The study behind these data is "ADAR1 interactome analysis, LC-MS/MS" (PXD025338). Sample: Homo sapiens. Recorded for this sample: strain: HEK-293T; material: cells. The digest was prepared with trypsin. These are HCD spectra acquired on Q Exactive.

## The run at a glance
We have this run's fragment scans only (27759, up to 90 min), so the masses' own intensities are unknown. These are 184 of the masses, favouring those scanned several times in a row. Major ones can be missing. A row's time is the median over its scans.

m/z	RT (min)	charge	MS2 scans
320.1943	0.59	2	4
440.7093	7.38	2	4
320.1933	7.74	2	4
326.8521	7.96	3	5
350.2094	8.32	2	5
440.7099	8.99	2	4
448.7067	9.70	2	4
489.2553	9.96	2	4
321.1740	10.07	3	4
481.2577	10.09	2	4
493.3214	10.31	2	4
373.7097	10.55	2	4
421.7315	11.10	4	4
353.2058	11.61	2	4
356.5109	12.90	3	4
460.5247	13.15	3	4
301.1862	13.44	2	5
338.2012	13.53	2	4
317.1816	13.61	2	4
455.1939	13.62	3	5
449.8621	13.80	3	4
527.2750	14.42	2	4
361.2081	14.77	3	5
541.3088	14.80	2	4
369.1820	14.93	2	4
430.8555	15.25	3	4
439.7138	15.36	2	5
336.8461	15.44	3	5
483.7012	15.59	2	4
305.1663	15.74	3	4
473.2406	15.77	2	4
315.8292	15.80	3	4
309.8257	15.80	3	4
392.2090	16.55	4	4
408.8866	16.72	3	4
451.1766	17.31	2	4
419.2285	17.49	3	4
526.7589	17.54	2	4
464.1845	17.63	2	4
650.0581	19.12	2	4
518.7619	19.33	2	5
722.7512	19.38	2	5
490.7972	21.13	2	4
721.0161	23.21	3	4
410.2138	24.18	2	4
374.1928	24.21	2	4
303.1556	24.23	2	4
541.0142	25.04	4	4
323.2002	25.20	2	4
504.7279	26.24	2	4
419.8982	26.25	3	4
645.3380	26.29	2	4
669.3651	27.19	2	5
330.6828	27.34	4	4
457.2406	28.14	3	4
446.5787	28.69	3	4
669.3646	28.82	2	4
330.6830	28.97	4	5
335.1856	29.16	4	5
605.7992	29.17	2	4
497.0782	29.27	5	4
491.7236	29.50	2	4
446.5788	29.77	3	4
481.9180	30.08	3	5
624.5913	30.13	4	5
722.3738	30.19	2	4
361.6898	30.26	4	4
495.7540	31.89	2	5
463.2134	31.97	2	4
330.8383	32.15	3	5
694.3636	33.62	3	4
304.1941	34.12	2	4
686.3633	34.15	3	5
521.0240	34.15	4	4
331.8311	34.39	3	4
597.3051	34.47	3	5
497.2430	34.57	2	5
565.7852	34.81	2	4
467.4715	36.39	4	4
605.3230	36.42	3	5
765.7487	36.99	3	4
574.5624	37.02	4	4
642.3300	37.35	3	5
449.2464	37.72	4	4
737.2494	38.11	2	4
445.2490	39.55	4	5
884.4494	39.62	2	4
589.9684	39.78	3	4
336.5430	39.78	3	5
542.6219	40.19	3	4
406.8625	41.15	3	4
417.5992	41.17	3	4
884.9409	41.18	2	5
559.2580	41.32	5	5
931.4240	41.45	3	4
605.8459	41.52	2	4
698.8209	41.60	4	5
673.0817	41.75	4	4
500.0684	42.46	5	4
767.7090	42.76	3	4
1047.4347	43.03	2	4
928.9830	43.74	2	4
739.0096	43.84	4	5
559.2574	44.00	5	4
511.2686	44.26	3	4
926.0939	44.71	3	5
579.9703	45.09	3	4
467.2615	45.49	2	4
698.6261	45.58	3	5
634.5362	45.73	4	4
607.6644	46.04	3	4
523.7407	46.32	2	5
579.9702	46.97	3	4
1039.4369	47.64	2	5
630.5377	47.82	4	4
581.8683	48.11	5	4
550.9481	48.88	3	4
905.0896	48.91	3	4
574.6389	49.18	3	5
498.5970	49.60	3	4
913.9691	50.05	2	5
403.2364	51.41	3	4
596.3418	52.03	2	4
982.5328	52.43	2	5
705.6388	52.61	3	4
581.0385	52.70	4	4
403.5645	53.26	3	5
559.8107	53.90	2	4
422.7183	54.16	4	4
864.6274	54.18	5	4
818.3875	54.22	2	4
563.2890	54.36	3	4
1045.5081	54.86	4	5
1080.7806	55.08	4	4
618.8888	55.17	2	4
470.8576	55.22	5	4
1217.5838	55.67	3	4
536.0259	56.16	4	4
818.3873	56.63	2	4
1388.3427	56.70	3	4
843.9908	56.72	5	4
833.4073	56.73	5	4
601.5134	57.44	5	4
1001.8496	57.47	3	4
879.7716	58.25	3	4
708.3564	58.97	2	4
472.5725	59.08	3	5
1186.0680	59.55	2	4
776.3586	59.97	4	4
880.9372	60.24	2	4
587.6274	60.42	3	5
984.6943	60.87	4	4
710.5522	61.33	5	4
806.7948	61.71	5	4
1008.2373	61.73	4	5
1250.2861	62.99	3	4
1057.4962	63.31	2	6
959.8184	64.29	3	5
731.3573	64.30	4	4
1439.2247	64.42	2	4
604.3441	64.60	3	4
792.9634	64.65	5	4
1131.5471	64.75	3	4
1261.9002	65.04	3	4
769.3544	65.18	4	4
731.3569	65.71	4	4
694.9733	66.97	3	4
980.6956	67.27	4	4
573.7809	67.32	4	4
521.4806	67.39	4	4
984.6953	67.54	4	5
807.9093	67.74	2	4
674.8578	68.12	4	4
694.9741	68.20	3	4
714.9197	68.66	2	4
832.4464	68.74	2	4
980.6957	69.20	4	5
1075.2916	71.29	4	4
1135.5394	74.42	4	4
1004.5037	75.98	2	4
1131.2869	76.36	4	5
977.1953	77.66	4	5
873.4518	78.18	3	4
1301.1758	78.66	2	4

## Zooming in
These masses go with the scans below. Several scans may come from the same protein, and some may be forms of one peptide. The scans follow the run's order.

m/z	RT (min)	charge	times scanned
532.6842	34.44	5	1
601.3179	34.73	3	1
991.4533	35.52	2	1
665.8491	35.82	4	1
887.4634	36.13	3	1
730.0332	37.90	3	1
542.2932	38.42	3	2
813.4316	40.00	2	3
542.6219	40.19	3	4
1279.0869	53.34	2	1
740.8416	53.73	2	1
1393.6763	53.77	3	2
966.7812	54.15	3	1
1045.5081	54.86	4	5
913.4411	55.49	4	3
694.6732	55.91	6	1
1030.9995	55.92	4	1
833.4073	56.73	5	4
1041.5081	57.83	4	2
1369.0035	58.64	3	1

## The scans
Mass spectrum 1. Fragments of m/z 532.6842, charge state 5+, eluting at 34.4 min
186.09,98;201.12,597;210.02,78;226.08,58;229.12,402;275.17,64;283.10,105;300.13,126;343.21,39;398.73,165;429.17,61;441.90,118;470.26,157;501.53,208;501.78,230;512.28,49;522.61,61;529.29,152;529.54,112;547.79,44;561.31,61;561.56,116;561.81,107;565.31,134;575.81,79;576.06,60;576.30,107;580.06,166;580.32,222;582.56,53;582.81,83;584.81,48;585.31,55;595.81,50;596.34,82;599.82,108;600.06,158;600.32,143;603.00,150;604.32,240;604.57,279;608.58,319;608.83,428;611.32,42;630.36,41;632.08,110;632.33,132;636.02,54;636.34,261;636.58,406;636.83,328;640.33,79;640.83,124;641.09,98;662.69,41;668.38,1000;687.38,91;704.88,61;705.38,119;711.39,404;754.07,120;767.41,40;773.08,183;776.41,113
Candidate peptides:
  VENGQEPVIKLENRQEARPEPAR [moderate, 65%]
Source protein: Double-stranded RNA-specific adenosine deaminase (ADAR, P55265), if the peptide is right
Matched peaks: {"201.12": "a2", "229.12": "b2", "300.13": "int(NGQ)", "343.21": "y3", "398.73": "y7 2+", "429.17": "int(ENGQ)", "441.90": "y11 3+", "522.61": "y13 3+", "547.79": "b10 2+", "565.31": "y14 3+", "603.00": "y15 3+", "636.02": "y16 3+", "668.38": "y17 3+", "711.39": "y18 3+", "754.07": "y19 3+"}

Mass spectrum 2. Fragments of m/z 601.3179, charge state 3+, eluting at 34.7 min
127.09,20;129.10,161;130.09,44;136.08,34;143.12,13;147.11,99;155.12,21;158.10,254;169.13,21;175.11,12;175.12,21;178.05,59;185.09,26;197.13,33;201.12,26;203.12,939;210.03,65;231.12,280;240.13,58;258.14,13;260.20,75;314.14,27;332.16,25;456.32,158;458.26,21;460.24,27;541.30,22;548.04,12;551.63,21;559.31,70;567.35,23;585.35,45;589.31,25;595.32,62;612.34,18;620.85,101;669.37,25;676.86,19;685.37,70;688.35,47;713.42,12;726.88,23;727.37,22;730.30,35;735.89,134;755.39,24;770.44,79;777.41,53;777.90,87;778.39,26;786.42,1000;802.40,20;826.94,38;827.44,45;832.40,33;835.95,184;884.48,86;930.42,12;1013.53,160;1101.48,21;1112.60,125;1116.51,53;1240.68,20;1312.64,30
Candidate peptides:
  MVTTEKVENGQEPVIK [very strong, 99%]
Source protein: Double-stranded RNA-specific adenosine deaminase (ADAR, P55265)
Matched peaks: {"129.10": "y1-H2O", "130.09": "y1-NH3", "147.11": "y1", "169.13": "int(PV-CO)", "197.13": "int(PV)", "201.12": "int(VT)", "203.12": "a2", "231.12": "b2", "240.13": "int(EK-H2O)", "258.14": "int(EK)", "260.20": "y2", "332.16": "b3", "456.32": "y4", "458.26": "int(TEKV)", "460.24": "int(TTEK)", "567.35": "y5-H2O", "585.35": "y5", "595.32": "p-H2O 3+", "612.34": "y11-NH3 2+", "620.85": "y11 2+", "676.86": "y12-NH3 2+", "685.37": "y12 2+", "713.42": "y6", "726.88": "y13-H2O 2+", "727.37": "y13-NH3 2+", "735.89": "y13 2+", "770.44": "y7", "777.41": "y14-H2O 2+", "777.90": "y14-NH3 2+", "786.42": "y14 2+", "826.94": "y15-H2O 2+", "827.44": "y15-NH3 2+", "835.95": "y15 2+", "884.48": "y8", "1013.53": "y9", "1112.60": "y10", "1240.68": "y11"}

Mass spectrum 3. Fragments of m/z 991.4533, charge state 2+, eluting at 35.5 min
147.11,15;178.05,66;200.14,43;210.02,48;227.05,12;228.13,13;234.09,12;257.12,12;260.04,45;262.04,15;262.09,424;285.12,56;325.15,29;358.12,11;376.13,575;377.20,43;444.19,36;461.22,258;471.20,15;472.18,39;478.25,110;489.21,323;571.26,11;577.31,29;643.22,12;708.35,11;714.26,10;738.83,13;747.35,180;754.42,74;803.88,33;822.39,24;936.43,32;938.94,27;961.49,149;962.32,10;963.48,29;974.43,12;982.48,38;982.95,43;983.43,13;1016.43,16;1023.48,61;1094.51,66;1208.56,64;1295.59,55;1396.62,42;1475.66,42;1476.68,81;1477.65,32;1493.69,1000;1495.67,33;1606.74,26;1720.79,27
Candidate peptides:
  TC[+57.0215]NIPTSNASNNMVTTEK [very strong, 99%]
Source protein: Double-stranded RNA-specific adenosine deaminase (ADAR, P55265)
Matched peaks: {"147.11": "y1", "200.14": "int(NI-CO)", "228.13": "int(NI)", "234.09": "a2", "262.09": "b2", "358.12": "b3-H2O", "376.13": "b3", "377.20": "y3", "461.22": "y4-NH3", "471.20": "b4-H2O", "472.18": "b4-NH3", "478.25": "y4", "489.21": "b4", "577.31": "y5", "708.35": "y6", "738.83": "y14-NH3 2+", "747.35": "y14 2+", "803.88": "y15 2+", "822.39": "y7", "936.43": "y8", "982.95": "p-NH3 2+", "1023.48": "y9", "1094.51": "y10", "1208.56": "y11", "1295.59": "y12", "1396.62": "y13", "1475.66": "y14-H2O", "1476.68": "y14-NH3", "1493.69": "y14", "1606.74": "y15", "1720.79": "y16"}

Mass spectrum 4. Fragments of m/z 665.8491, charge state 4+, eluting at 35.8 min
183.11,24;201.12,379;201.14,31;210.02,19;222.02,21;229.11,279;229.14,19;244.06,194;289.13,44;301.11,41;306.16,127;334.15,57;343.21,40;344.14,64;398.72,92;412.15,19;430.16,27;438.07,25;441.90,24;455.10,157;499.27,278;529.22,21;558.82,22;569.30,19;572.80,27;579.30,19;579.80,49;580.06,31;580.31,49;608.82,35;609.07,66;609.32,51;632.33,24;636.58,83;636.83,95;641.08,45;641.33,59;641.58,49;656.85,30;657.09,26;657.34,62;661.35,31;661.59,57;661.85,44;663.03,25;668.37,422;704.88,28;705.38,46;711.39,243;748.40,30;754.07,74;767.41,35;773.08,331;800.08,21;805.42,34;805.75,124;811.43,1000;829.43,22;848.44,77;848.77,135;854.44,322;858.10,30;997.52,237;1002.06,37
Candidate peptides:
  VEN[+0.9840]GQEPVIKLENRQEARPEPAR [very strong, 98%]
Source protein: Double-stranded RNA-specific adenosine deaminase (ADAR, P55265)
Matched peaks: {"229.11": "b2", "301.11": "int(N[+0.9840]GQ)", "343.21": "y3", "344.14": "b3", "398.72": "y7 2+", "430.16": "int(EN[+0.9840]GQ)", "441.90": "y11 3+", "529.22": "b5", "569.30": "y5", "579.30": "b15 3+", "580.06": "y20 4+", "580.31": "y20 4+ M+1", "608.82": "y21 4+", "609.07": "y21 4+ M+1", "609.32": "y21 4+ M+2", "641.08": "y22 4+", "641.33": "y22 4+ M+1", "641.58": "y22 4+ M+2", "661.35": "p-H2O 4+", "661.59": "p-NH3 4+", "661.85": "p-NH3 4+ M+1", "668.37": "y17 3+", "711.39": "y18 3+", "754.07": "y19 3+", "773.08": "y20 3+", "805.75": "b21 3+", "811.43": "y21 3+", "829.43": "b22 3+", "854.44": "y22 3+", "1002.06": "y17 2+"}

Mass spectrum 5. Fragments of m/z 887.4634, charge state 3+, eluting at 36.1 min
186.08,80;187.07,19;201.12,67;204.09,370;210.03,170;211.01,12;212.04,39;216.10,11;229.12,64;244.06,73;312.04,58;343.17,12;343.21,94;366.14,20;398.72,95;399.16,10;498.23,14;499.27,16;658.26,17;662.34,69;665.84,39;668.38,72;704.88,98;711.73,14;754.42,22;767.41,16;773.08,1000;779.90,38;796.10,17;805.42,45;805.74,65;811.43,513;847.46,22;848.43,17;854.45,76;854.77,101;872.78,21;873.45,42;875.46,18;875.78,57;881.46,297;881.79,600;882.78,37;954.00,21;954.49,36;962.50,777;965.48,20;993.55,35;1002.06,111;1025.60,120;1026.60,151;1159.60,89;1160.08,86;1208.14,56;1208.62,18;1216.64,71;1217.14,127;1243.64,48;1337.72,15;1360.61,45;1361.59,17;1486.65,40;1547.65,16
The same neutral mass as scan 4, in a different charge state and at about the same time. The peaks in common include that scan's b2, y3, y7 2+, y17 2+, y20 3+ and y21 3+.
Candidate peptides:
  VEN[+0.9840]GQEPVIKLENRQEARPEPAR [moderate, 70%]
Source protein: Double-stranded RNA-specific adenosine deaminase (ADAR, P55265), if the peptide is right
Matched peaks: {"201.12": "a2", "229.12": "b2", "343.21": "y3", "398.72": "y7 2+", "658.26": "b6", "662.34": "y11 2+", "773.08": "y20 3+", "811.43": "y21 3+", "847.46": "y14 2+", "881.46": "p-H2O 3+", "881.79": "p-NH3 3+", "993.55": "y17-NH3 2+", "1002.06": "y17 2+", "1159.60": "b20 2+", "1208.14": "b21 2+", "1216.64": "y21 2+", "1217.14": "y21 2+ M+1", "1243.64": "b22 2+", "1337.72": "b12"}

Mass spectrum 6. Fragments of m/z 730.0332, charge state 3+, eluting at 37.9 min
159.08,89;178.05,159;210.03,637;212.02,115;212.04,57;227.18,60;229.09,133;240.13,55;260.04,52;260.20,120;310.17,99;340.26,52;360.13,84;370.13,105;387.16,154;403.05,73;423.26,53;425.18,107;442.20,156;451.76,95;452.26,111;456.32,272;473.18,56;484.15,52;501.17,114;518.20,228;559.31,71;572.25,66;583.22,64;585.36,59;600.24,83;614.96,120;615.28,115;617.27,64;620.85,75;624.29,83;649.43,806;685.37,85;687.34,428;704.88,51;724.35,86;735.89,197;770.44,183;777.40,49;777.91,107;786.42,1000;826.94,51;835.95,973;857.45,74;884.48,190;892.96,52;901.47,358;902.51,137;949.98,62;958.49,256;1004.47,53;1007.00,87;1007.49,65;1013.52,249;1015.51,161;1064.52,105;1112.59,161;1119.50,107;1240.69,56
Compared with scan 2, this peptide measures about 386.15 Da heavier. Recurring here: scan 2's y9, y10, y11, y11 2+, y12 2+, y13 2+, y14 2+ and y15 2+. Moved by the same mass: scan 2's b2 to 617.27 (b6 here).
Candidate peptides:
  ASNNMVTTEKVENGQEPVIK [very strong, 99%]
Source protein: Double-stranded RNA-specific adenosine deaminase (ADAR, P55265)
Matched peaks: {"159.08": "b2", "229.09": "int(NN)", "260.20": "y2", "360.13": "int(NNM)", "370.13": "b4-NH3", "387.16": "b4", "456.32": "y4", "501.17": "b5-NH3", "518.20": "b5", "585.36": "y5", "600.24": "b6-NH3", "617.27": "b6", "620.85": "y11 2+", "685.37": "y12 2+", "724.35": "p-NH3 3+", "735.89": "y13 2+", "770.44": "y7", "777.40": "y14-H2O 2+", "777.91": "y14-NH3 2+", "786.42": "y14 2+", "826.94": "y15-H2O 2+", "835.95": "y15 2+", "884.48": "y8", "892.96": "y16-NH3 2+", "901.47": "y16 2+", "949.98": "y17-NH3 2+", "958.49": "y17 2+", "1007.00": "y18-NH3 2+", "1013.52": "y9", "1015.51": "y18 2+", "1112.59": "y10", "1240.69": "y11"}

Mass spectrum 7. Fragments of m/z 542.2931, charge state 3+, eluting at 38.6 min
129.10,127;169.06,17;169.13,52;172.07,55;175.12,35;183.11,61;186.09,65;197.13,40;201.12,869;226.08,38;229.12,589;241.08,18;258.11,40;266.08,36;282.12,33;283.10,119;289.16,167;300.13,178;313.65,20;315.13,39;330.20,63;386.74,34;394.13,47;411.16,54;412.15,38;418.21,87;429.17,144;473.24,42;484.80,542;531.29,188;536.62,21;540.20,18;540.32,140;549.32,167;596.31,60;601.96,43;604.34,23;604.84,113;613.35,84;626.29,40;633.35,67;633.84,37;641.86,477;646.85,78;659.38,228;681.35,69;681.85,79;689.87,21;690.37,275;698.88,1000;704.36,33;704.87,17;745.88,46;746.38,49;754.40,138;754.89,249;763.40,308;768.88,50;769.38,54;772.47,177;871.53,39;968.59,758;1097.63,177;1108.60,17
Candidate peptides:
  VENGQEPVIKLENR [very strong, 99%]
Source protein: Double-stranded RNA-specific adenosine deaminase (ADAR, P55265)
Matched peaks: {"169.13": "int(PV-CO)", "172.07": "int(NG)", "175.12": "y1", "186.09": "int(GQ)", "197.13": "int(PV)", "201.12": "a2", "229.12": "b2", "258.11": "int(QE)", "289.16": "y2", "300.13": "int(NGQ)", "315.13": "int(GQE)", "330.20": "y5 2+", "386.74": "y6 2+", "418.21": "y3", "429.17": "int(ENGQ)", "484.80": "y8 2+", "531.29": "y4", "536.62": "p-NH3 3+", "540.32": "y9-H2O 2+", "549.32": "y9 2+", "604.34": "b11 2+", "604.84": "y10-NH3 2+", "613.35": "y10 2+", "633.35": "y11-NH3 2+", "641.86": "y11 2+", "659.38": "y5", "689.87": "y12-H2O 2+", "690.37": "y12-NH3 2+", "698.88": "y12 2+", "754.40": "y13-H2O 2+", "754.89": "y13-NH3 2+", "763.40": "y13 2+", "772.47": "y6", "871.53": "y7", "968.59": "y8", "1097.63": "y9"}

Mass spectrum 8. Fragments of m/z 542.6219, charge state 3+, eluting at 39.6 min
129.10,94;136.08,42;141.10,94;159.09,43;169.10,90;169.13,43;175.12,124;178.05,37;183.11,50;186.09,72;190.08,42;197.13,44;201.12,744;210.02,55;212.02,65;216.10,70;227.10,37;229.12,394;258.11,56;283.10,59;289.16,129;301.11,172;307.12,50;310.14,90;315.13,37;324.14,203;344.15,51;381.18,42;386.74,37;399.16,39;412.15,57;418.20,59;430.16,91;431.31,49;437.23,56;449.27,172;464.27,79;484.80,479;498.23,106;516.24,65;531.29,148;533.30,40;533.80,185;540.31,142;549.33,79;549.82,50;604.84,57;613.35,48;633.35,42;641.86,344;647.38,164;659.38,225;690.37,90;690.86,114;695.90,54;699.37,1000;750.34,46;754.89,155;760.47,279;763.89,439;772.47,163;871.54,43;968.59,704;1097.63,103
Compared with scan 7, the neutral mass is about 0.99 Da heavier. Recurring here: that scan's y6, y6 2+, y7, y8, y8 2+, y9, y10 2+ and y11 2+. Shifted by that mass, divided by the ion's charge: that scan's b11 2+ to 604.84, y12 2+ to 699.37, y13 2+ to 763.89.
Candidate peptides:
  VEN[+0.9840]GQEPVIKLENR [very strong, 99%]
Source protein: Double-stranded RNA-specific adenosine deaminase (ADAR, P55265)
Matched peaks: {"169.13": "int(PV-CO)", "175.12": "y1", "186.09": "int(GQ)", "197.13": "int(PV)", "201.12": "a2", "227.10": "int(EP)", "229.12": "b2", "258.11": "int(QE)", "289.16": "y2", "301.11": "int(N[+0.9840]GQ)", "315.13": "int(GQE)", "344.15": "b3", "386.74": "y6 2+", "418.20": "y3", "430.16": "int(EN[+0.9840]GQ)", "484.80": "y8 2+", "531.29": "y4", "540.31": "y9-H2O 2+", "604.84": "b11 2+", "613.35": "y10 2+", "633.35": "y11-NH3 2+", "641.86": "y11 2+", "659.38": "y5", "690.37": "y12-H2O 2+", "690.86": "y12-NH3 2+", "699.37": "y12 2+", "754.89": "y13-H2O 2+", "763.89": "y13 2+", "772.47": "y6", "871.54": "y7", "968.59": "y8", "1097.63": "y9"}

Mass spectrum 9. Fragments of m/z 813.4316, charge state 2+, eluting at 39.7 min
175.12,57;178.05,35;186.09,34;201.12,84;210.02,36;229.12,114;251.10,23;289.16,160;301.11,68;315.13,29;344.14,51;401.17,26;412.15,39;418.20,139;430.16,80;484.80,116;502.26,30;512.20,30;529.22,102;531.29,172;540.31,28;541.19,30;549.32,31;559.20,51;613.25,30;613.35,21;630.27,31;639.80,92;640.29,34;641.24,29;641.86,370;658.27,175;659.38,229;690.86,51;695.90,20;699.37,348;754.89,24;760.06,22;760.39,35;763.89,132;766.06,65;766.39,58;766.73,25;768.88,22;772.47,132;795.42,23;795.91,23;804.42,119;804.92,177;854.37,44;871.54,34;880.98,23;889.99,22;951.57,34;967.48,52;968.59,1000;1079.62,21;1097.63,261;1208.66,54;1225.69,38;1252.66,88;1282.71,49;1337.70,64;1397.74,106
The same neutral mass as scan 8, at another charge and at about the same time. Recurring here: that scan's y7, y8, y8 2+, y9, y10 2+, y11 2+, y12 2+ and y13 2+.
Candidate peptides:
  VEN[+0.9840]GQEPVIKLENR [very strong, 99%]
Source protein: Double-stranded RNA-specific adenosine deaminase (ADAR, P55265)
Matched peaks: {"175.12": "y1", "186.09": "int(GQ)", "201.12": "a2", "229.12": "b2", "289.16": "y2", "301.11": "int(N[+0.9840]GQ)", "315.13": "int(GQE)", "344.14": "b3", "401.17": "b4", "418.20": "y3", "430.16": "int(EN[+0.9840]GQ)", "484.80": "y8 2+", "512.20": "b5-NH3", "529.22": "b5", "531.29": "y4", "540.31": "y9-H2O 2+", "549.32": "y9 2+", "613.35": "y10 2+", "630.27": "a6", "641.24": "b6-NH3", "641.86": "y11 2+", "658.27": "b6", "659.38": "y5", "690.86": "y12-NH3 2+", "699.37": "y12 2+", "754.89": "y13-H2O 2+", "763.89": "y13 2+", "772.47": "y6", "804.42": "p-H2O 2+", "804.92": "p-NH3 2+", "871.54": "y7", "951.57": "y8-NH3", "967.48": "b9", "968.59": "y8", "1079.62": "y9-H2O", "1097.63": "y9", "1208.66": "b11", "1225.69": "y10", "1282.71": "y11", "1337.70": "b12", "1397.74": "y12"}

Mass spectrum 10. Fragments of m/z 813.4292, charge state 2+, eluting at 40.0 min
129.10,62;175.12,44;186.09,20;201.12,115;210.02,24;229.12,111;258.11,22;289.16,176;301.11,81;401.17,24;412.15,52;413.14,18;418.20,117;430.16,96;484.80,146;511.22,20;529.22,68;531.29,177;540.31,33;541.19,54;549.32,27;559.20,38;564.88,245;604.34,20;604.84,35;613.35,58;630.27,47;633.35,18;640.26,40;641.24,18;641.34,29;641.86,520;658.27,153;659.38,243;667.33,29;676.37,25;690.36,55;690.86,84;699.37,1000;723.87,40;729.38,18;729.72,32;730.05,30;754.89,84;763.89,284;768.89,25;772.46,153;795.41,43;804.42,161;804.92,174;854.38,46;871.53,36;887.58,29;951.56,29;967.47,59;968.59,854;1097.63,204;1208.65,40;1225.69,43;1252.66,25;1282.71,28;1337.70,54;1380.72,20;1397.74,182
Same neutral mass as scan 8, at another charge and at about the same time. Recurring here: scan 8's y7, y8, y8 2+, y9, y10 2+, y11 2+, y12 2+ and y13 2+.
Candidate peptides:
  VEN[+0.9840]GQEPVIKLENR [very strong, 99%]
Source protein: Double-stranded RNA-specific adenosine deaminase (ADAR, P55265)
Matched peaks: {"175.12": "y1", "186.09": "int(GQ)", "201.12": "a2", "229.12": "b2", "258.11": "int(QE)", "289.16": "y2", "301.11": "int(N[+0.9840]GQ)", "401.17": "b4", "418.20": "y3", "430.16": "int(EN[+0.9840]GQ)", "484.80": "y8 2+", "511.22": "b5-H2O", "529.22": "b5", "531.29": "y4", "540.31": "y9-H2O 2+", "549.32": "y9 2+", "604.34": "y10-H2O 2+", "613.35": "y10 2+", "630.27": "a6", "633.35": "y11-NH3 2+", "640.26": "b6-H2O", "641.24": "b6-NH3", "641.86": "y11 2+", "658.27": "b6", "659.38": "y5", "690.36": "y12-H2O 2+", "690.86": "y12-NH3 2+", "699.37": "y12 2+", "754.89": "y13-H2O 2+", "763.89": "y13 2+", "772.46": "y6", "804.42": "p-H2O 2+", "804.92": "p-NH3 2+", "854.38": "b8", "871.53": "y7", "951.56": "y8-NH3", "967.47": "b9", "968.59": "y8", "1097.63": "y9", "1208.65": "b11", "1225.69": "y10", "1282.71": "y11", "1337.70": "b12", "1380.72": "y12-NH3", "1397.74": "y12"}

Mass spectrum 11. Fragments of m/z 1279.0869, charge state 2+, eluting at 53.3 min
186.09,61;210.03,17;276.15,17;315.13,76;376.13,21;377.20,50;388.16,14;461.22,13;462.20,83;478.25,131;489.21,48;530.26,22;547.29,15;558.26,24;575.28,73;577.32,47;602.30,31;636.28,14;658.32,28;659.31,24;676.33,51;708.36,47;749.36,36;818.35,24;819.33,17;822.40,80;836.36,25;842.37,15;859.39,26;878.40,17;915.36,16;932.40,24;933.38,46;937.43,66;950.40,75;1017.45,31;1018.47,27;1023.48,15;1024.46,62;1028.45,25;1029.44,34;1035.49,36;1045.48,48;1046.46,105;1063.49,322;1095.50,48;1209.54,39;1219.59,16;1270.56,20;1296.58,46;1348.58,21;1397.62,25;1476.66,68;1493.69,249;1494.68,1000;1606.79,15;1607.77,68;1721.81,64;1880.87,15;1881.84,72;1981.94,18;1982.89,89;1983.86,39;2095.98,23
Against scan 3, the neutral mass is about 575.27 Da heavier. Shared peaks include that scan's y3, y4, y5, y6 and y7.
Candidate peptides:
  NAEFLTC[+57.0215]NIPTSNASN[+0.9840]NMVTTEK [strong, 95%]
Source protein: Double-stranded RNA-specific adenosine deaminase (ADAR, P55265)
Matched peaks: {"186.09": "b2", "276.15": "y2", "315.13": "b3", "376.13": "int(TC[+57.0215]N)", "377.20": "y3", "388.16": "int(C[+57.0215]NI)", "461.22": "y4-NH3", "462.20": "b4", "478.25": "y4", "489.21": "int(LTC[+57.0215]N)", "547.29": "a5", "558.26": "b5-NH3", "575.28": "b5", "577.32": "y5", "658.32": "b6-H2O", "659.31": "b6-NH3", "676.33": "b6", "708.36": "y6", "818.35": "b7-H2O", "819.33": "b7-NH3", "822.40": "y7", "836.36": "b7", "932.40": "b8-H2O", "933.38": "b8-NH3", "937.43": "y8", "950.40": "b8", "1024.46": "y9", "1035.49": "a9", "1045.48": "b9-H2O", "1046.46": "b9-NH3", "1063.49": "b9", "1095.50": "y10", "1209.54": "y11", "1270.56": "p-NH3 2+", "1296.58": "y12", "1397.62": "y13", "1476.66": "y14-H2O", "1494.68": "y14", "1607.77": "y15", "1721.81": "y16", "1881.84": "y17", "1982.89": "y18", "2095.98": "y19"}

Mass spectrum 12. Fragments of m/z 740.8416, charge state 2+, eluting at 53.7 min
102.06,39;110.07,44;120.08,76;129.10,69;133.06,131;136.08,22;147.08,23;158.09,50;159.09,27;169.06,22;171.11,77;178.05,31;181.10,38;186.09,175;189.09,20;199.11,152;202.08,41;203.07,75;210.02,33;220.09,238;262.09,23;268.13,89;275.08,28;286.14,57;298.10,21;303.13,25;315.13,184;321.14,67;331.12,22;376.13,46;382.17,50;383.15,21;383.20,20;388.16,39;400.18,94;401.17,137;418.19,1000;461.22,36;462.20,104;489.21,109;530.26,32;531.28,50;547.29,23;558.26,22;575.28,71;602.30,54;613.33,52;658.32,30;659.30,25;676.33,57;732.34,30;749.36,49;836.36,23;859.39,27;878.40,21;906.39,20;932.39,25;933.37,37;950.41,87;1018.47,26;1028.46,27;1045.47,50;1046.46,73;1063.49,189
Against scan 11, the neutral mass is about 1076.49 Da lighter. Shared peaks include that scan's b2, b3, b4, b5, b6, b7, b8 and b9. Shifted by that mass: scan 11's y12 to 220.09 (y2 here), y13 to 321.14 (y3 here), y14 to 418.19 (y4 here), y15 to 531.28 (y5 here), y18 to 906.39 (y8 here).
Candidate peptides:
  NAEFLTC[+57.0215]NIPTSN [very strong, 99%]
Source protein: Double-stranded RNA-specific adenosine deaminase (ADAR, P55265)
Matched peaks: {"102.06": "imm(E)", "120.08": "imm(F)", "133.06": "y1", "158.09": "a2", "169.06": "b2-NH3", "171.11": "int(PT-CO)", "181.10": "int(PT-H2O)", "186.09": "b2", "189.09": "int(TS)", "199.11": "int(PT)", "202.08": "y2-H2O", "203.07": "y2-NH3", "220.09": "y2", "262.09": "int(TC[+57.0215])", "268.13": "int(PTS-H2O)", "275.08": "int(C[+57.0215]N)", "286.14": "int(PTS)", "298.10": "b3-NH3", "303.13": "y3-H2O", "315.13": "b3", "321.14": "y3", "376.13": "int(TC[+57.0215]N)", "388.16": "int(C[+57.0215]NI)", "400.18": "y4-H2O", "401.17": "y4-NH3", "418.19": "y4", "462.20": "b4", "489.21": "int(LTC[+57.0215]N)", "531.28": "y5", "547.29": "a5", "575.28": "b5", "658.32": "b6-H2O", "659.30": "b6-NH3", "676.33": "b6", "836.36": "b7", "906.39": "y8", "932.39": "b8-H2O", "933.37": "b8-NH3", "950.41": "b8", "1045.47": "b9-H2O", "1046.46": "b9-NH3", "1063.49": "b9"}

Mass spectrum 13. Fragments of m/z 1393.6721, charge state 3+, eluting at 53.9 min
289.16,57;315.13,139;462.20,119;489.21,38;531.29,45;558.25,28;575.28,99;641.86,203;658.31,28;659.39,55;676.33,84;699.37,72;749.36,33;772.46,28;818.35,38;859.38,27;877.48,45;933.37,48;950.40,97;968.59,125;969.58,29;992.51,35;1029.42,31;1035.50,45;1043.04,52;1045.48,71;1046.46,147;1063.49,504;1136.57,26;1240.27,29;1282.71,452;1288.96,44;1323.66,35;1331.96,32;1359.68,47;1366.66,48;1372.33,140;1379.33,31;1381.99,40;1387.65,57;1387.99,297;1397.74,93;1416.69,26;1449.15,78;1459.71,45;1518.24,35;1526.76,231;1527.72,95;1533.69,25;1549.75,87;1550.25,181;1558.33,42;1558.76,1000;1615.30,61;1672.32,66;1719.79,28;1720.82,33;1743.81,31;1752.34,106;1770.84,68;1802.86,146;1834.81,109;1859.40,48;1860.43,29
Compared with scan 11, the neutral mass is about 1621.84 Da heavier. Shared peaks include scan 11's b3, b4, b5, b6, b8 and b9.
Candidate peptides:
  NAEFLTC[+57.0215]NIPTSNASNNM[+15.9949]VTTEKVEN[+0.9840]GQEPVIKLENR [very strong, 99%]
Source protein: Double-stranded RNA-specific adenosine deaminase (ADAR, P55265)
Matched peaks: {"289.16": "y2", "315.13": "b3", "462.20": "b4", "489.21": "int(LTC[+57.0215]N)", "531.29": "y4", "558.25": "b5-NH3", "575.28": "b5", "641.86": "y11 2+", "676.33": "b6", "699.37": "y12 2+", "772.46": "y6", "818.35": "b7-H2O", "877.48": "y15 2+", "933.37": "b8-NH3", "950.40": "b8", "968.59": "y8", "992.51": "y17 2+", "1043.04": "y18 2+", "1045.48": "b9-H2O", "1046.46": "b9-NH3", "1063.49": "b9", "1282.71": "y11", "1288.96": "y34 3+", "1323.66": "y23 2+", "1372.33": "p-CH4SO 3+", "1387.99": "p-NH3 3+", "1397.74": "y12", "1449.15": "b26 2+", "1459.71": "y26 2+", "1526.76": "y28-CH4SO 2+", "1533.69": "b14", "1549.75": "y28-H2O 2+", "1550.25": "y28-NH3 2+", "1558.76": "y28 2+", "1615.30": "y29 2+", "1672.32": "y30 2+", "1743.81": "y31-NH3 2+", "1752.34": "y31 2+", "1802.86": "y32 2+", "1859.40": "y33 2+"}

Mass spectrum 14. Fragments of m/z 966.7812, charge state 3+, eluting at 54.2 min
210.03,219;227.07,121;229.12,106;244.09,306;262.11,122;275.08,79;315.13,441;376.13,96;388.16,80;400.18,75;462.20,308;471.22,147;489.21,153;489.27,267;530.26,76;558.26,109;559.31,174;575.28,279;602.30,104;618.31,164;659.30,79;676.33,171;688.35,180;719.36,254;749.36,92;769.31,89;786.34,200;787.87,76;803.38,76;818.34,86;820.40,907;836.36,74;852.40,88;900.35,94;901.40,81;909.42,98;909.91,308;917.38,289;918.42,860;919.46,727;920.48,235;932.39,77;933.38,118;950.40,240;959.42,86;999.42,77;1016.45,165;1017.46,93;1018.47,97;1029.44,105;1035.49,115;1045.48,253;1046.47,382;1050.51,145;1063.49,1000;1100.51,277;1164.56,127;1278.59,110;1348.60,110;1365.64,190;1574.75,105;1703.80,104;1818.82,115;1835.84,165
Compared with scan 12, the neutral mass is about 1417.65 Da heavier. The peaks in common include that scan's b3, b4, b5, b6, b7, b8 and b9. Moved by the same mass: that scan's y4 to 1835.84 (y17 here).
Candidate peptides:
  NAEFLTC[+57.0215]NIPTSNASNNMVTTEKVEN [very strong, 99%]
Source protein: Double-stranded RNA-specific adenosine deaminase (ADAR, P55265)
Matched peaks: {"229.12": "int(VE)", "244.09": "y2-H2O", "262.11": "y2", "275.08": "int(C[+57.0215]N)", "315.13": "b3", "376.13": "int(TC[+57.0215]N)", "388.16": "int(C[+57.0215]NI)", "400.18": "int(PTSN)", "462.20": "b4", "471.22": "int(PTSNA)", "489.21": "int(LTC[+57.0215]N)", "489.27": "y4", "558.26": "b5-NH3", "575.28": "b5", "618.31": "y5", "659.30": "b6-NH3", "676.33": "b6", "719.36": "y6", "803.38": "y7-NH3", "818.34": "b7-H2O", "820.40": "y7", "836.36": "b7", "909.42": "y17-H2O 2+", "909.91": "y17-NH3 2+", "918.42": "y17 2+", "932.39": "b8-H2O", "933.38": "b8-NH3", "950.40": "b8", "1035.49": "a9", "1045.48": "b9-H2O", "1046.47": "b9-NH3", "1050.51": "y9", "1063.49": "b9", "1164.56": "y10", "1278.59": "y11", "1365.64": "y12", "1818.82": "y17-NH3", "1835.84": "y17"}

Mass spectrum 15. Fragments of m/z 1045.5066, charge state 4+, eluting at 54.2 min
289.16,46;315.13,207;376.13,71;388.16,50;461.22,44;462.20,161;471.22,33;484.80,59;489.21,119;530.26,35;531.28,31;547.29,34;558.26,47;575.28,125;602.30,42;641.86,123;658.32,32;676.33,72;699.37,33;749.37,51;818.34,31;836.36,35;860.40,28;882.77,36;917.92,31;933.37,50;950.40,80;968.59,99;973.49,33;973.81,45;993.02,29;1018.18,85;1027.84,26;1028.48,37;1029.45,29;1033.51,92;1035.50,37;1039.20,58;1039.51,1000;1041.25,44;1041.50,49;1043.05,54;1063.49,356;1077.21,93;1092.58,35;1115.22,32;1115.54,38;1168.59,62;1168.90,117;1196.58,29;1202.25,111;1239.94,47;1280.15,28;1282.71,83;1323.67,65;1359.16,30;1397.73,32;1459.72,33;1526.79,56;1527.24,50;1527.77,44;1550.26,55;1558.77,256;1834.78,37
The same neutral mass as scan 13, at another charge and at about the same time. Recurring here: scan 13's y11, y11 2+, y12, y12 2+, y18 2+, y23 2+, y26 2+ and y28 2+.
Candidate peptides:
  NAEFLTC[+57.0215]NIPTSNASNNM[+15.9949]VTTEKVEN[+0.9840]GQEPVIKLENR [very strong, 99%]
Source protein: Double-stranded RNA-specific adenosine deaminase (ADAR, P55265)
Matched peaks: {"289.16": "y2", "315.13": "b3", "376.13": "int(TC[+57.0215]N)", "388.16": "int(C[+57.0215]NI)", "462.20": "b4", "471.22": "int(PTSNA)", "484.80": "y8 2+", "489.21": "int(LTC[+57.0215]N)", "531.28": "y4", "547.29": "a5", "558.26": "b5-NH3", "575.28": "b5", "641.86": "y11 2+", "658.32": "b6-H2O", "676.33": "b6", "699.37": "y12 2+", "818.34": "b7-H2O", "836.36": "b7", "882.77": "y23 3+", "933.37": "b8-NH3", "950.40": "b8", "968.59": "y8", "973.49": "y26 3+", "1035.50": "a9", "1039.51": "y28 3+", "1041.25": "p-NH3 4+", "1041.50": "p-NH3 4+ M+1", "1043.05": "y18 2+", "1063.49": "b9", "1077.21": "y29 3+", "1092.58": "y19 2+", "1115.22": "y30 3+", "1202.25": "y32 3+", "1239.94": "y33 3+", "1280.15": "y22 2+", "1282.71": "y11", "1323.67": "y23 2+", "1359.16": "y24 2+", "1397.73": "y12", "1459.72": "y26 2+", "1526.79": "y13", "1550.26": "y28-NH3 2+", "1558.77": "y28 2+"}

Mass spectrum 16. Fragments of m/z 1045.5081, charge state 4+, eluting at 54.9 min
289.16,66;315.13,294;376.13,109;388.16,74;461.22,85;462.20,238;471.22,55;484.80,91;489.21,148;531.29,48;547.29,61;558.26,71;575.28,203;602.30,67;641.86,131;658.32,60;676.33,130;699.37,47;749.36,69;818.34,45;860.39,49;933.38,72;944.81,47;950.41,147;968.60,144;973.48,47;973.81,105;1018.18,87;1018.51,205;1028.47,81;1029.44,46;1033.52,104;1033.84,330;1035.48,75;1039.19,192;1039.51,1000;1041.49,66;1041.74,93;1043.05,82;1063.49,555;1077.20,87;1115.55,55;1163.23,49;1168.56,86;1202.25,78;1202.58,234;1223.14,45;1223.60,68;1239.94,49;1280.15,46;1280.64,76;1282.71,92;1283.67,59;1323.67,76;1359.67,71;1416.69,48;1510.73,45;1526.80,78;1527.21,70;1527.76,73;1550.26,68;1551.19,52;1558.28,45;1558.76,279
Same precursor as scan 15. Recurring here: scan 15's y22 2+, y23 2+, y26 3+, y28 2+, y28 3+, y29 3+, y32 3+ and y33 3+.
Candidate peptides:
  NAEFLTC[+57.0215]NIPTSNASNNM[+15.9949]VTTEKVEN[+0.9840]GQEPVIKLENR [strong, 90%]
Source protein: Double-stranded RNA-specific adenosine deaminase (ADAR, P55265)
Matched peaks: {"289.16": "y2", "315.13": "b3", "376.13": "int(TC[+57.0215]N)", "388.16": "int(C[+57.0215]NI)", "462.20": "b4", "471.22": "int(PTSNA)", "484.80": "y8 2+", "489.21": "int(LTC[+57.0215]N)", "531.29": "y4", "547.29": "a5", "558.26": "b5-NH3", "575.28": "b5", "641.86": "y11 2+", "658.32": "b6-H2O", "676.33": "b6", "699.37": "y12 2+", "818.34": "b7-H2O", "933.38": "b8-NH3", "950.41": "b8", "968.60": "y8", "973.48": "y26 3+", "973.81": "y26 3+ M+1", "1039.51": "y28 3+", "1043.05": "y18 2+", "1063.49": "b9", "1077.20": "y29 3+", "1168.56": "y31 3+", "1202.25": "y32 3+", "1202.58": "y32 3+ M+1", "1239.94": "y33 3+", "1280.15": "y22 2+", "1282.71": "y11", "1323.67": "y23 2+", "1526.80": "y13", "1550.26": "y28-NH3 2+", "1558.76": "y28 2+"}

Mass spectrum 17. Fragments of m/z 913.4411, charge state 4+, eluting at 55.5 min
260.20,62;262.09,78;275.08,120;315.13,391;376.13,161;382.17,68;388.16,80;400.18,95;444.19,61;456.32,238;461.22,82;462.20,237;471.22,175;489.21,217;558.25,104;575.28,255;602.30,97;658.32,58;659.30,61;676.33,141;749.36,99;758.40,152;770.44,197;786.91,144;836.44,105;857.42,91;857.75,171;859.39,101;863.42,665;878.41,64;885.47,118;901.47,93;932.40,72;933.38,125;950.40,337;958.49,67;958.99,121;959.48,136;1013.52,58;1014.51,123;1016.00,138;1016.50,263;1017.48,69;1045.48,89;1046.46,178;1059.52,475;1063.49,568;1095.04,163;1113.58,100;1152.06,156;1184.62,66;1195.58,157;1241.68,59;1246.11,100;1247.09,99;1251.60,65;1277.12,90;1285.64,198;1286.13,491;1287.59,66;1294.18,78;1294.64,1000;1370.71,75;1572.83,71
Compared with scan 11, the neutral mass is about 1093.58 Da heavier. The peaks in common include that scan's b3, b4, b5, b6, b8 and b9.
Candidate peptides:
  NAEFLTC[+57.0215]NIPTSNASNNMVTTEKVEN[+0.9840]GQEPVIK [very strong, 99%]
Source protein: Double-stranded RNA-specific adenosine deaminase (ADAR, P55265)
Matched peaks: {"260.20": "y2", "262.09": "int(TC[+57.0215])", "275.08": "int(C[+57.0215]N)", "315.13": "b3", "376.13": "int(TC[+57.0215]N)", "388.16": "int(C[+57.0215]NI)", "400.18": "int(PTSN)", "444.19": "b4-H2O", "456.32": "y4", "462.20": "b4", "471.22": "int(PTSNA)", "489.21": "int(LTC[+57.0215]N)", "558.25": "b5-NH3", "575.28": "b5", "658.32": "b6-H2O", "659.30": "b6-NH3", "676.33": "b6", "770.44": "y7", "786.91": "y14 2+", "836.44": "y15 2+", "863.42": "y24 3+", "885.47": "y8", "932.40": "b8-H2O", "933.38": "b8-NH3", "950.40": "b8", "958.99": "y17 2+", "1014.51": "y9", "1016.00": "y18 2+", "1016.50": "y18 2+ M+1", "1045.48": "b9-H2O", "1046.46": "b9-NH3", "1059.52": "y19 2+", "1063.49": "b9", "1095.04": "y20 2+", "1113.58": "y10", "1152.06": "y21 2+", "1195.58": "y22 2+", "1241.68": "y11", "1246.11": "y23 2+", "1285.64": "y24-H2O 2+", "1286.13": "y24-NH3 2+", "1294.64": "y24 2+", "1370.71": "y12", "1572.83": "y14"}

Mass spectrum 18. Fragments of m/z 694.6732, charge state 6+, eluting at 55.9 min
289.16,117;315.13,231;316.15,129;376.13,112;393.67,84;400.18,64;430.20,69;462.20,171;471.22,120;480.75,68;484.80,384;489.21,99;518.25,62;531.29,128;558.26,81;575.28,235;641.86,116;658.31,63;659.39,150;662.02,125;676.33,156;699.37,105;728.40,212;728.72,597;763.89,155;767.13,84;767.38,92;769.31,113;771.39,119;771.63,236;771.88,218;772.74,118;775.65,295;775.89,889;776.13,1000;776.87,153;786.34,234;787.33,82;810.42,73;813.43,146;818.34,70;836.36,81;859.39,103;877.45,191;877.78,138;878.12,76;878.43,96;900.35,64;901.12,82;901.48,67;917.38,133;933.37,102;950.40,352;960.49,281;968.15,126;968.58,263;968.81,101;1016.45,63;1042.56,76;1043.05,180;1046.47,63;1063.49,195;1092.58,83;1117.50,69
Compared with scan 13, the neutral mass is about 16.00 Da lighter. Shared peaks include that scan's b8, b9, y2, y4, y8, y11 2+, y12 2+ and y18 2+.
Candidate peptides:
  NAEFLTC[+57.0215]NIPTSNASNNMVTTEKVEN[+0.9840]GQEPVIKLENR [very strong, 98%]
Source protein: Double-stranded RNA-specific adenosine deaminase (ADAR, P55265)
Matched peaks: {"289.16": "y2", "315.13": "b3", "376.13": "int(TC[+57.0215]N)", "400.18": "int(PTSN)", "462.20": "b4", "471.22": "int(PTSNA)", "484.80": "y8 2+", "489.21": "int(LTC[+57.0215]N)", "531.29": "y4", "558.26": "b5-NH3", "575.28": "b5", "641.86": "y11 2+", "659.39": "y5", "662.02": "y17 3+", "676.33": "b6", "699.37": "y12 2+", "728.72": "y19 3+", "763.89": "y13 2+", "810.42": "y21 3+", "813.43": "y14 2+", "818.34": "b7-H2O", "836.36": "b7", "901.12": "y24 3+", "933.37": "b8-NH3", "950.40": "b8", "968.15": "y26 3+", "968.58": "y8", "1043.05": "y18 2+", "1046.47": "b9-NH3", "1063.49": "b9", "1092.58": "y19 2+"}

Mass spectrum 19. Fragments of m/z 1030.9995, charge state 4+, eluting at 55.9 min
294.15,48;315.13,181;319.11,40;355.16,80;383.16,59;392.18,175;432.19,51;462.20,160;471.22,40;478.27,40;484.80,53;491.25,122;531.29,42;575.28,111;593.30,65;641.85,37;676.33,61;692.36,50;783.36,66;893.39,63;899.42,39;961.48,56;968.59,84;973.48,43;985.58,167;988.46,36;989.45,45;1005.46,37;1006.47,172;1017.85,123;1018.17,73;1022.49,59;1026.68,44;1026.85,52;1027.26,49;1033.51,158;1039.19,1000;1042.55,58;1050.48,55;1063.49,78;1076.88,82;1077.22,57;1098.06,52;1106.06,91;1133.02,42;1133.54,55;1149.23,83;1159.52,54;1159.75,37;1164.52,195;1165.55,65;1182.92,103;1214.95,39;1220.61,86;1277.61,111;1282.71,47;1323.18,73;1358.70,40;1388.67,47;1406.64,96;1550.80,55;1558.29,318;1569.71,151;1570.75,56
Against scan 13, the neutral mass is about 58.03 Da lighter. Recurring here: scan 13's b3, b4, b5, b6, y4, y8, y11 and y11 2+.
Candidate peptides:
  NAEFLTCNIPTSNASNNM[+15.9949]VTTEKVENGQEPVIKLENR [strong, 90%]
Source protein: Double-stranded RNA-specific adenosine deaminase (ADAR, P55265)
Matched peaks: {"315.13": "b3", "319.11": "int(TCN)", "355.16": "int(QEP)", "432.19": "int(LTCN)", "462.20": "b4", "471.22": "int(PTSNA)", "484.80": "y8 2+", "491.25": "int(EFLT)", "531.29": "y4", "575.28": "b5", "641.85": "y11 2+", "676.33": "b6", "893.39": "b8", "968.59": "y8", "988.46": "b9-H2O", "989.45": "b9-NH3", "1006.47": "b9", "1039.19": "y28 3+", "1042.55": "y18 2+", "1076.88": "y29 3+", "1149.23": "y31 3+", "1182.92": "y32 3+", "1220.61": "y33 3+", "1282.71": "y11", "1323.18": "y23 2+", "1358.70": "y24 2+", "1558.29": "y28 2+"}

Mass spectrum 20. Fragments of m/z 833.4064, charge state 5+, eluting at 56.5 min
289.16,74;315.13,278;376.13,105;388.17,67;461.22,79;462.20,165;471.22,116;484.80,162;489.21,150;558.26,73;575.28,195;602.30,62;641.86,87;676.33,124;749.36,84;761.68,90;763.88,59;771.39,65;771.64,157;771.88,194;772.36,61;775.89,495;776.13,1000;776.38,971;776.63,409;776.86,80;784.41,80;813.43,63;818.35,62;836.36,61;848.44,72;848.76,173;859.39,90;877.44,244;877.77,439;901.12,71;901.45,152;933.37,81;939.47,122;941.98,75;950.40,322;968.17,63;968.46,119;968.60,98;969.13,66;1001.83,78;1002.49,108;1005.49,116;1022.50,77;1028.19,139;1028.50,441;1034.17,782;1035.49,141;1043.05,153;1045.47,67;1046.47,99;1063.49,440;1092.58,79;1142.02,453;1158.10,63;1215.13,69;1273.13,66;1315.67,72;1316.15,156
Same neutral mass as scan 18, at another charge. The peaks in common include scan 18's y2, y8, y8 2+, y11 2+, y14 2+, y18 2+, y19 2+ and y24 3+.
Candidate peptides:
  NAEFLTC[+57.0215]NIPTSNASNNMVTTEKVEN[+0.9840]GQEPVIKLENR [strong, 90%]
Source protein: Double-stranded RNA-specific adenosine deaminase (ADAR, P55265)
Matched peaks: {"289.16": "y2", "315.13": "b3", "376.13": "int(TC[+57.0215]N)", "388.17": "int(C[+57.0215]NI)", "462.20": "b4", "471.22": "int(PTSNA)", "484.80": "y8 2+", "489.21": "int(LTC[+57.0215]N)", "558.26": "b5-NH3", "575.28": "b5", "641.86": "y11 2+", "676.33": "b6", "813.43": "y14 2+", "818.35": "b7-H2O", "836.36": "b7", "848.44": "y22 3+", "877.44": "y23 3+", "877.77": "y23 3+ M+1", "901.12": "y24 3+", "901.45": "y24 3+ M+1", "933.37": "b8-NH3", "950.40": "b8", "968.60": "y8", "1001.83": "y27 3+", "1034.17": "y28 3+", "1035.49": "a9", "1043.05": "y18 2+", "1045.47": "b9-H2O", "1046.47": "b9-NH3", "1063.49": "b9", "1092.58": "y19 2+", "1158.10": "y20 2+", "1215.13": "y21 2+", "1315.67": "y23 2+"}

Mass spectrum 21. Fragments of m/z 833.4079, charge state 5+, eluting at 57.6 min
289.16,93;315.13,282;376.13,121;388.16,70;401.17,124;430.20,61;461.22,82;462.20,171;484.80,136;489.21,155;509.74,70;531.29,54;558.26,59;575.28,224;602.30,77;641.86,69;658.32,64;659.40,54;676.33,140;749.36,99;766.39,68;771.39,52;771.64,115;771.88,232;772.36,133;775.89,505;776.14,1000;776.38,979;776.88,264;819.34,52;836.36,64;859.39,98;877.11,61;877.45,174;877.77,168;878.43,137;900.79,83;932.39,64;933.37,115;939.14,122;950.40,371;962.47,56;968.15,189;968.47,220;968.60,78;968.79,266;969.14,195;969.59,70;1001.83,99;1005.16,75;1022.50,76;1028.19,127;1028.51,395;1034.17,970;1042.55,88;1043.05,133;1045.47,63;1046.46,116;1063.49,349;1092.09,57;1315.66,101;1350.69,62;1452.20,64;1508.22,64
Candidate peptides:
  NAEFLTC[+57.0215]NIPTSNASNNMVTTEKVENGQEPVIKLENR via the M+1 peak [very weak, 25%]
  NAEFLTC[+57.0215]NIPTSN[+0.9840]ASNNMVTTEKVENGQEPVIKLENR [very weak, 20%]
  NAEFLTC[+57.0215]NIPTSNASN[+0.9840]NMVTTEKVENGQEPVIKLENR [very weak, 15%]
  NAEFLTC[+57.0215]NIPTSNASNN[+0.9840]MVTTEKVENGQEPVIKLENR [very weak, 10%]
Source protein: Double-stranded RNA-specific adenosine deaminase (ADAR, P55265), if the peptide is right
Matched peaks, assuming the first: {"289.16": "y2", "315.13": "b3", "376.13": "int(TC[+57.0215]N)", "388.16": "int(C[+57.0215]NI)", "462.20": "b4", "484.80": "y8 2+", "489.21": "int(LTC[+57.0215]N)", "531.29": "y4", "558.26": "b5-NH3", "575.28": "b5", "641.86": "y11 2+", "658.32": "b6-H2O", "676.33": "b6", "819.34": "b7-NH3", "836.36": "b7", "877.11": "y23 3+", "900.79": "y24 3+", "932.39": "b8-H2O", "933.37": "b8-NH3", "950.40": "b8", "1042.55": "y18 2+", "1043.05": "y18 2+ M+1", "1045.47": "b9-H2O", "1046.46": "b9-NH3", "1063.49": "b9", "1092.09": "y19 2+", "1350.69": "y24 2+"}

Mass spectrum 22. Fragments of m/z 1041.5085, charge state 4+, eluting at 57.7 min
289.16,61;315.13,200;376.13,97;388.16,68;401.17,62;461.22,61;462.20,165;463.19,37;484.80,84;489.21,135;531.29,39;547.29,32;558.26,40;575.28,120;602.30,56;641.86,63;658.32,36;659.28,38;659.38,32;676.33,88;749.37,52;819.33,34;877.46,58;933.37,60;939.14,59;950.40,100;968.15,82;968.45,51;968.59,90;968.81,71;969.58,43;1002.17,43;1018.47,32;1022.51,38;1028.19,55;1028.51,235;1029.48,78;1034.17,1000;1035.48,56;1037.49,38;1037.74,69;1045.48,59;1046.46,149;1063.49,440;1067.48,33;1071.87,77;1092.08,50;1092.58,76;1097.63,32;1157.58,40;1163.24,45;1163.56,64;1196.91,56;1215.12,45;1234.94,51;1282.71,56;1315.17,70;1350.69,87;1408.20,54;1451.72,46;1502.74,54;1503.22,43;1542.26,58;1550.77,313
The same neutral mass as scan 20, in a different charge state. The peaks in common include scan 20's b9, y2, y8, y8 2+, y11 2+, y19 2+, y21 2+ and y28 3+.
Candidate peptides:
  NAEFLTC[+57.0215]NIPTSNASNNMVTTEKVEN[+0.9840]GQEPVIKLENR [weak, 50%]
  NAEFLTC[+57.0215]NIPTSN[+0.9840]ASNNMVTTEKVENGQEPVIKLENR [very weak, 30%]
Source protein: Double-stranded RNA-specific adenosine deaminase (ADAR, P55265), if the peptide is right
Matched peaks, assuming the first: {"289.16": "y2", "315.13": "b3", "376.13": "int(TC[+57.0215]N)", "388.16": "int(C[+57.0215]NI)", "401.17": "int(VEN[+0.9840]G)", "462.20": "b4", "484.80": "y8 2+", "489.21": "int(LTC[+57.0215]N)", "531.29": "y4", "547.29": "a5", "558.26": "b5-NH3", "575.28": "b5", "641.86": "y11 2+", "658.32": "b6-H2O", "659.38": "y5", "676.33": "b6", "819.33": "b7-NH3", "933.37": "b8-NH3", "939.14": "y25 3+", "950.40": "b8", "968.15": "y26 3+", "968.59": "y8", "1034.17": "y28 3+", "1045.48": "b9-H2O", "1046.46": "b9-NH3", "1063.49": "b9", "1071.87": "y29 3+", "1092.58": "y19 2+", "1097.63": "y9", "1163.24": "y31 3+", "1196.91": "y32 3+", "1215.12": "y21 2+", "1282.71": "y11", "1408.20": "y25 2+", "1451.72": "y26 2+", "1542.26": "y28-NH3 2+", "1550.77": "y28 2+"}

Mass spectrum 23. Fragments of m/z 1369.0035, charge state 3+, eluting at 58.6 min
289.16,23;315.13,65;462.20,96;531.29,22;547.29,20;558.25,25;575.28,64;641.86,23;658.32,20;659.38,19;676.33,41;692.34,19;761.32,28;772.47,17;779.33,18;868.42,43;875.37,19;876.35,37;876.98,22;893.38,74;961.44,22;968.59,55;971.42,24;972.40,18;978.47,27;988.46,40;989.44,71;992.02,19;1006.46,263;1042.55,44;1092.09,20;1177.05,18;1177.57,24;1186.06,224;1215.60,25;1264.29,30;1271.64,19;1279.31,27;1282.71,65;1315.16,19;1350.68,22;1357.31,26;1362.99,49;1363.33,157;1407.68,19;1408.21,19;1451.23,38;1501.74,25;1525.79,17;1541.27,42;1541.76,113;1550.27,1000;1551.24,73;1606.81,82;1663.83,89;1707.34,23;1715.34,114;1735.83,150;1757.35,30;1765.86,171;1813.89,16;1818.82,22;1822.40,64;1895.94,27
Relative to scan 19, the neutral mass is about 15.98 Da lighter. Recurring here: scan 19's b6, b8, b9, y4, y8, y11, y11 2+ and y18 2+. Moved by the same mass, divided by the ion's charge: scan 19's y23 2+ to 1315.16, y24 2+ to 1350.68, y28 2+ to 1550.27.
Candidate peptides:
  NAEFLTCNIPTSNASNNMVTTEKVENGQEPVIKLENR [very strong, 99%]
Source protein: Double-stranded RNA-specific adenosine deaminase (ADAR, P55265)
Matched peaks: {"289.16": "y2", "315.13": "b3", "462.20": "b4", "531.29": "y4", "547.29": "a5", "558.25": "b5-NH3", "575.28": "b5", "641.86": "y11 2+", "658.32": "b6-H2O", "659.38": "y5", "676.33": "b6", "761.32": "b7-H2O", "772.47": "y6", "779.33": "b7", "875.37": "b8-H2O", "876.35": "b8-NH3", "876.98": "y15 2+", "893.38": "b8", "968.59": "y8", "978.47": "a9", "988.46": "b9-H2O", "989.44": "b9-NH3", "992.02": "y17 2+", "1006.46": "b9", "1042.55": "y18 2+", "1092.09": "y19 2+", "1264.29": "y34 3+", "1271.64": "y22 2+", "1282.71": "y11", "1315.16": "y23 2+", "1350.68": "y24 2+", "1362.99": "p-H2O 3+", "1363.33": "p-NH3 3+", "1451.23": "y26 2+", "1501.74": "y27 2+", "1525.79": "y13", "1541.27": "y28-H2O 2+", "1541.76": "y28-NH3 2+", "1550.27": "y28 2+", "1606.81": "y29 2+", "1663.83": "y30 2+", "1715.34": "y31 2+", "1757.35": "y32-NH3 2+", "1765.86": "y32 2+", "1813.89": "y33-NH3 2+", "1822.40": "y33 2+", "1895.94": "y34 2+"}

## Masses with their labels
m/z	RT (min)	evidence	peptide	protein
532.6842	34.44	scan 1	VENGQEPVIKLENRQEARPEPAR (uncertain)	ADAR, if the peptide is right
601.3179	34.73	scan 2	MVTTEKVENGQEPVIK	ADAR
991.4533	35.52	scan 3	TC[+57.0215]NIPTSNASNNMVTTEK	ADAR
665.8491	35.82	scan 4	VEN[+0.9840]GQEPVIKLENRQEARPEPAR	ADAR
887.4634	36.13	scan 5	VEN[+0.9840]GQEPVIKLENRQEARPEPAR (uncertain)	ADAR, if the peptide is right
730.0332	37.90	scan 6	ASNNMVTTEKVENGQEPVIK	ADAR
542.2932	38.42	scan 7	VENGQEPVIKLENR	ADAR
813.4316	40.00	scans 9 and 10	VEN[+0.9840]GQEPVIKLENR	ADAR
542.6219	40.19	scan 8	VEN[+0.9840]GQEPVIKLENR	ADAR
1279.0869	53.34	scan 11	NAEFLTC[+57.0215]NIPTSNASN[+0.9840]NMVTTEK	ADAR
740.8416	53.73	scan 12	NAEFLTC[+57.0215]NIPTSN	ADAR
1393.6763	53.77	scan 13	NAEFLTC[+57.0215]NIPTSNASNNM[+15.9949]VTTEKVEN[+0.9840]GQEPVIKLENR	ADAR
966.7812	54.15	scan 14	NAEFLTC[+57.0215]NIPTSNASNNMVTTEKVEN	ADAR
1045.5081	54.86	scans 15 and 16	NAEFLTC[+57.0215]NIPTSNASNNM[+15.9949]VTTEKVEN[+0.9840]GQEPVIKLENR	ADAR
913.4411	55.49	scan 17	NAEFLTC[+57.0215]NIPTSNASNNMVTTEKVEN[+0.9840]GQEPVIK	ADAR
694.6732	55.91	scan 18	NAEFLTC[+57.0215]NIPTSNASNNMVTTEKVEN[+0.9840]GQEPVIKLENR	ADAR
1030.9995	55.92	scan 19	NAEFLTCNIPTSNASNNM[+15.9949]VTTEKVENGQEPVIKLENR	ADAR
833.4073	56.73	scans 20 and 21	NAEFLTC[+57.0215]NIPTSNASNNMVTTEKVEN[+0.9840]GQEPVIKLENR	ADAR
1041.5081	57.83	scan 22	NAEFLTC[+57.0215]NIPTSNASNNMVTTEKVEN[+0.9840]GQEPVIKLENR (uncertain)	ADAR, if the peptide is right
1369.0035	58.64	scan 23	NAEFLTCNIPTSNASNNMVTTEKVENGQEPVIKLENR	ADAR

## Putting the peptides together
- Scans 2, 3, 4, 6, 7, 8, 9, 10, 11, 12, 13, 14, 15, 16, 17, 18, 19, 20 and 23: 10 peptides of Double-stranded RNA-specific adenosine deaminase (ADAR, P55265). These scans cover residues 386-431 of its 1226 residues. Scans 1, 5, 21 and 22 may belong here too.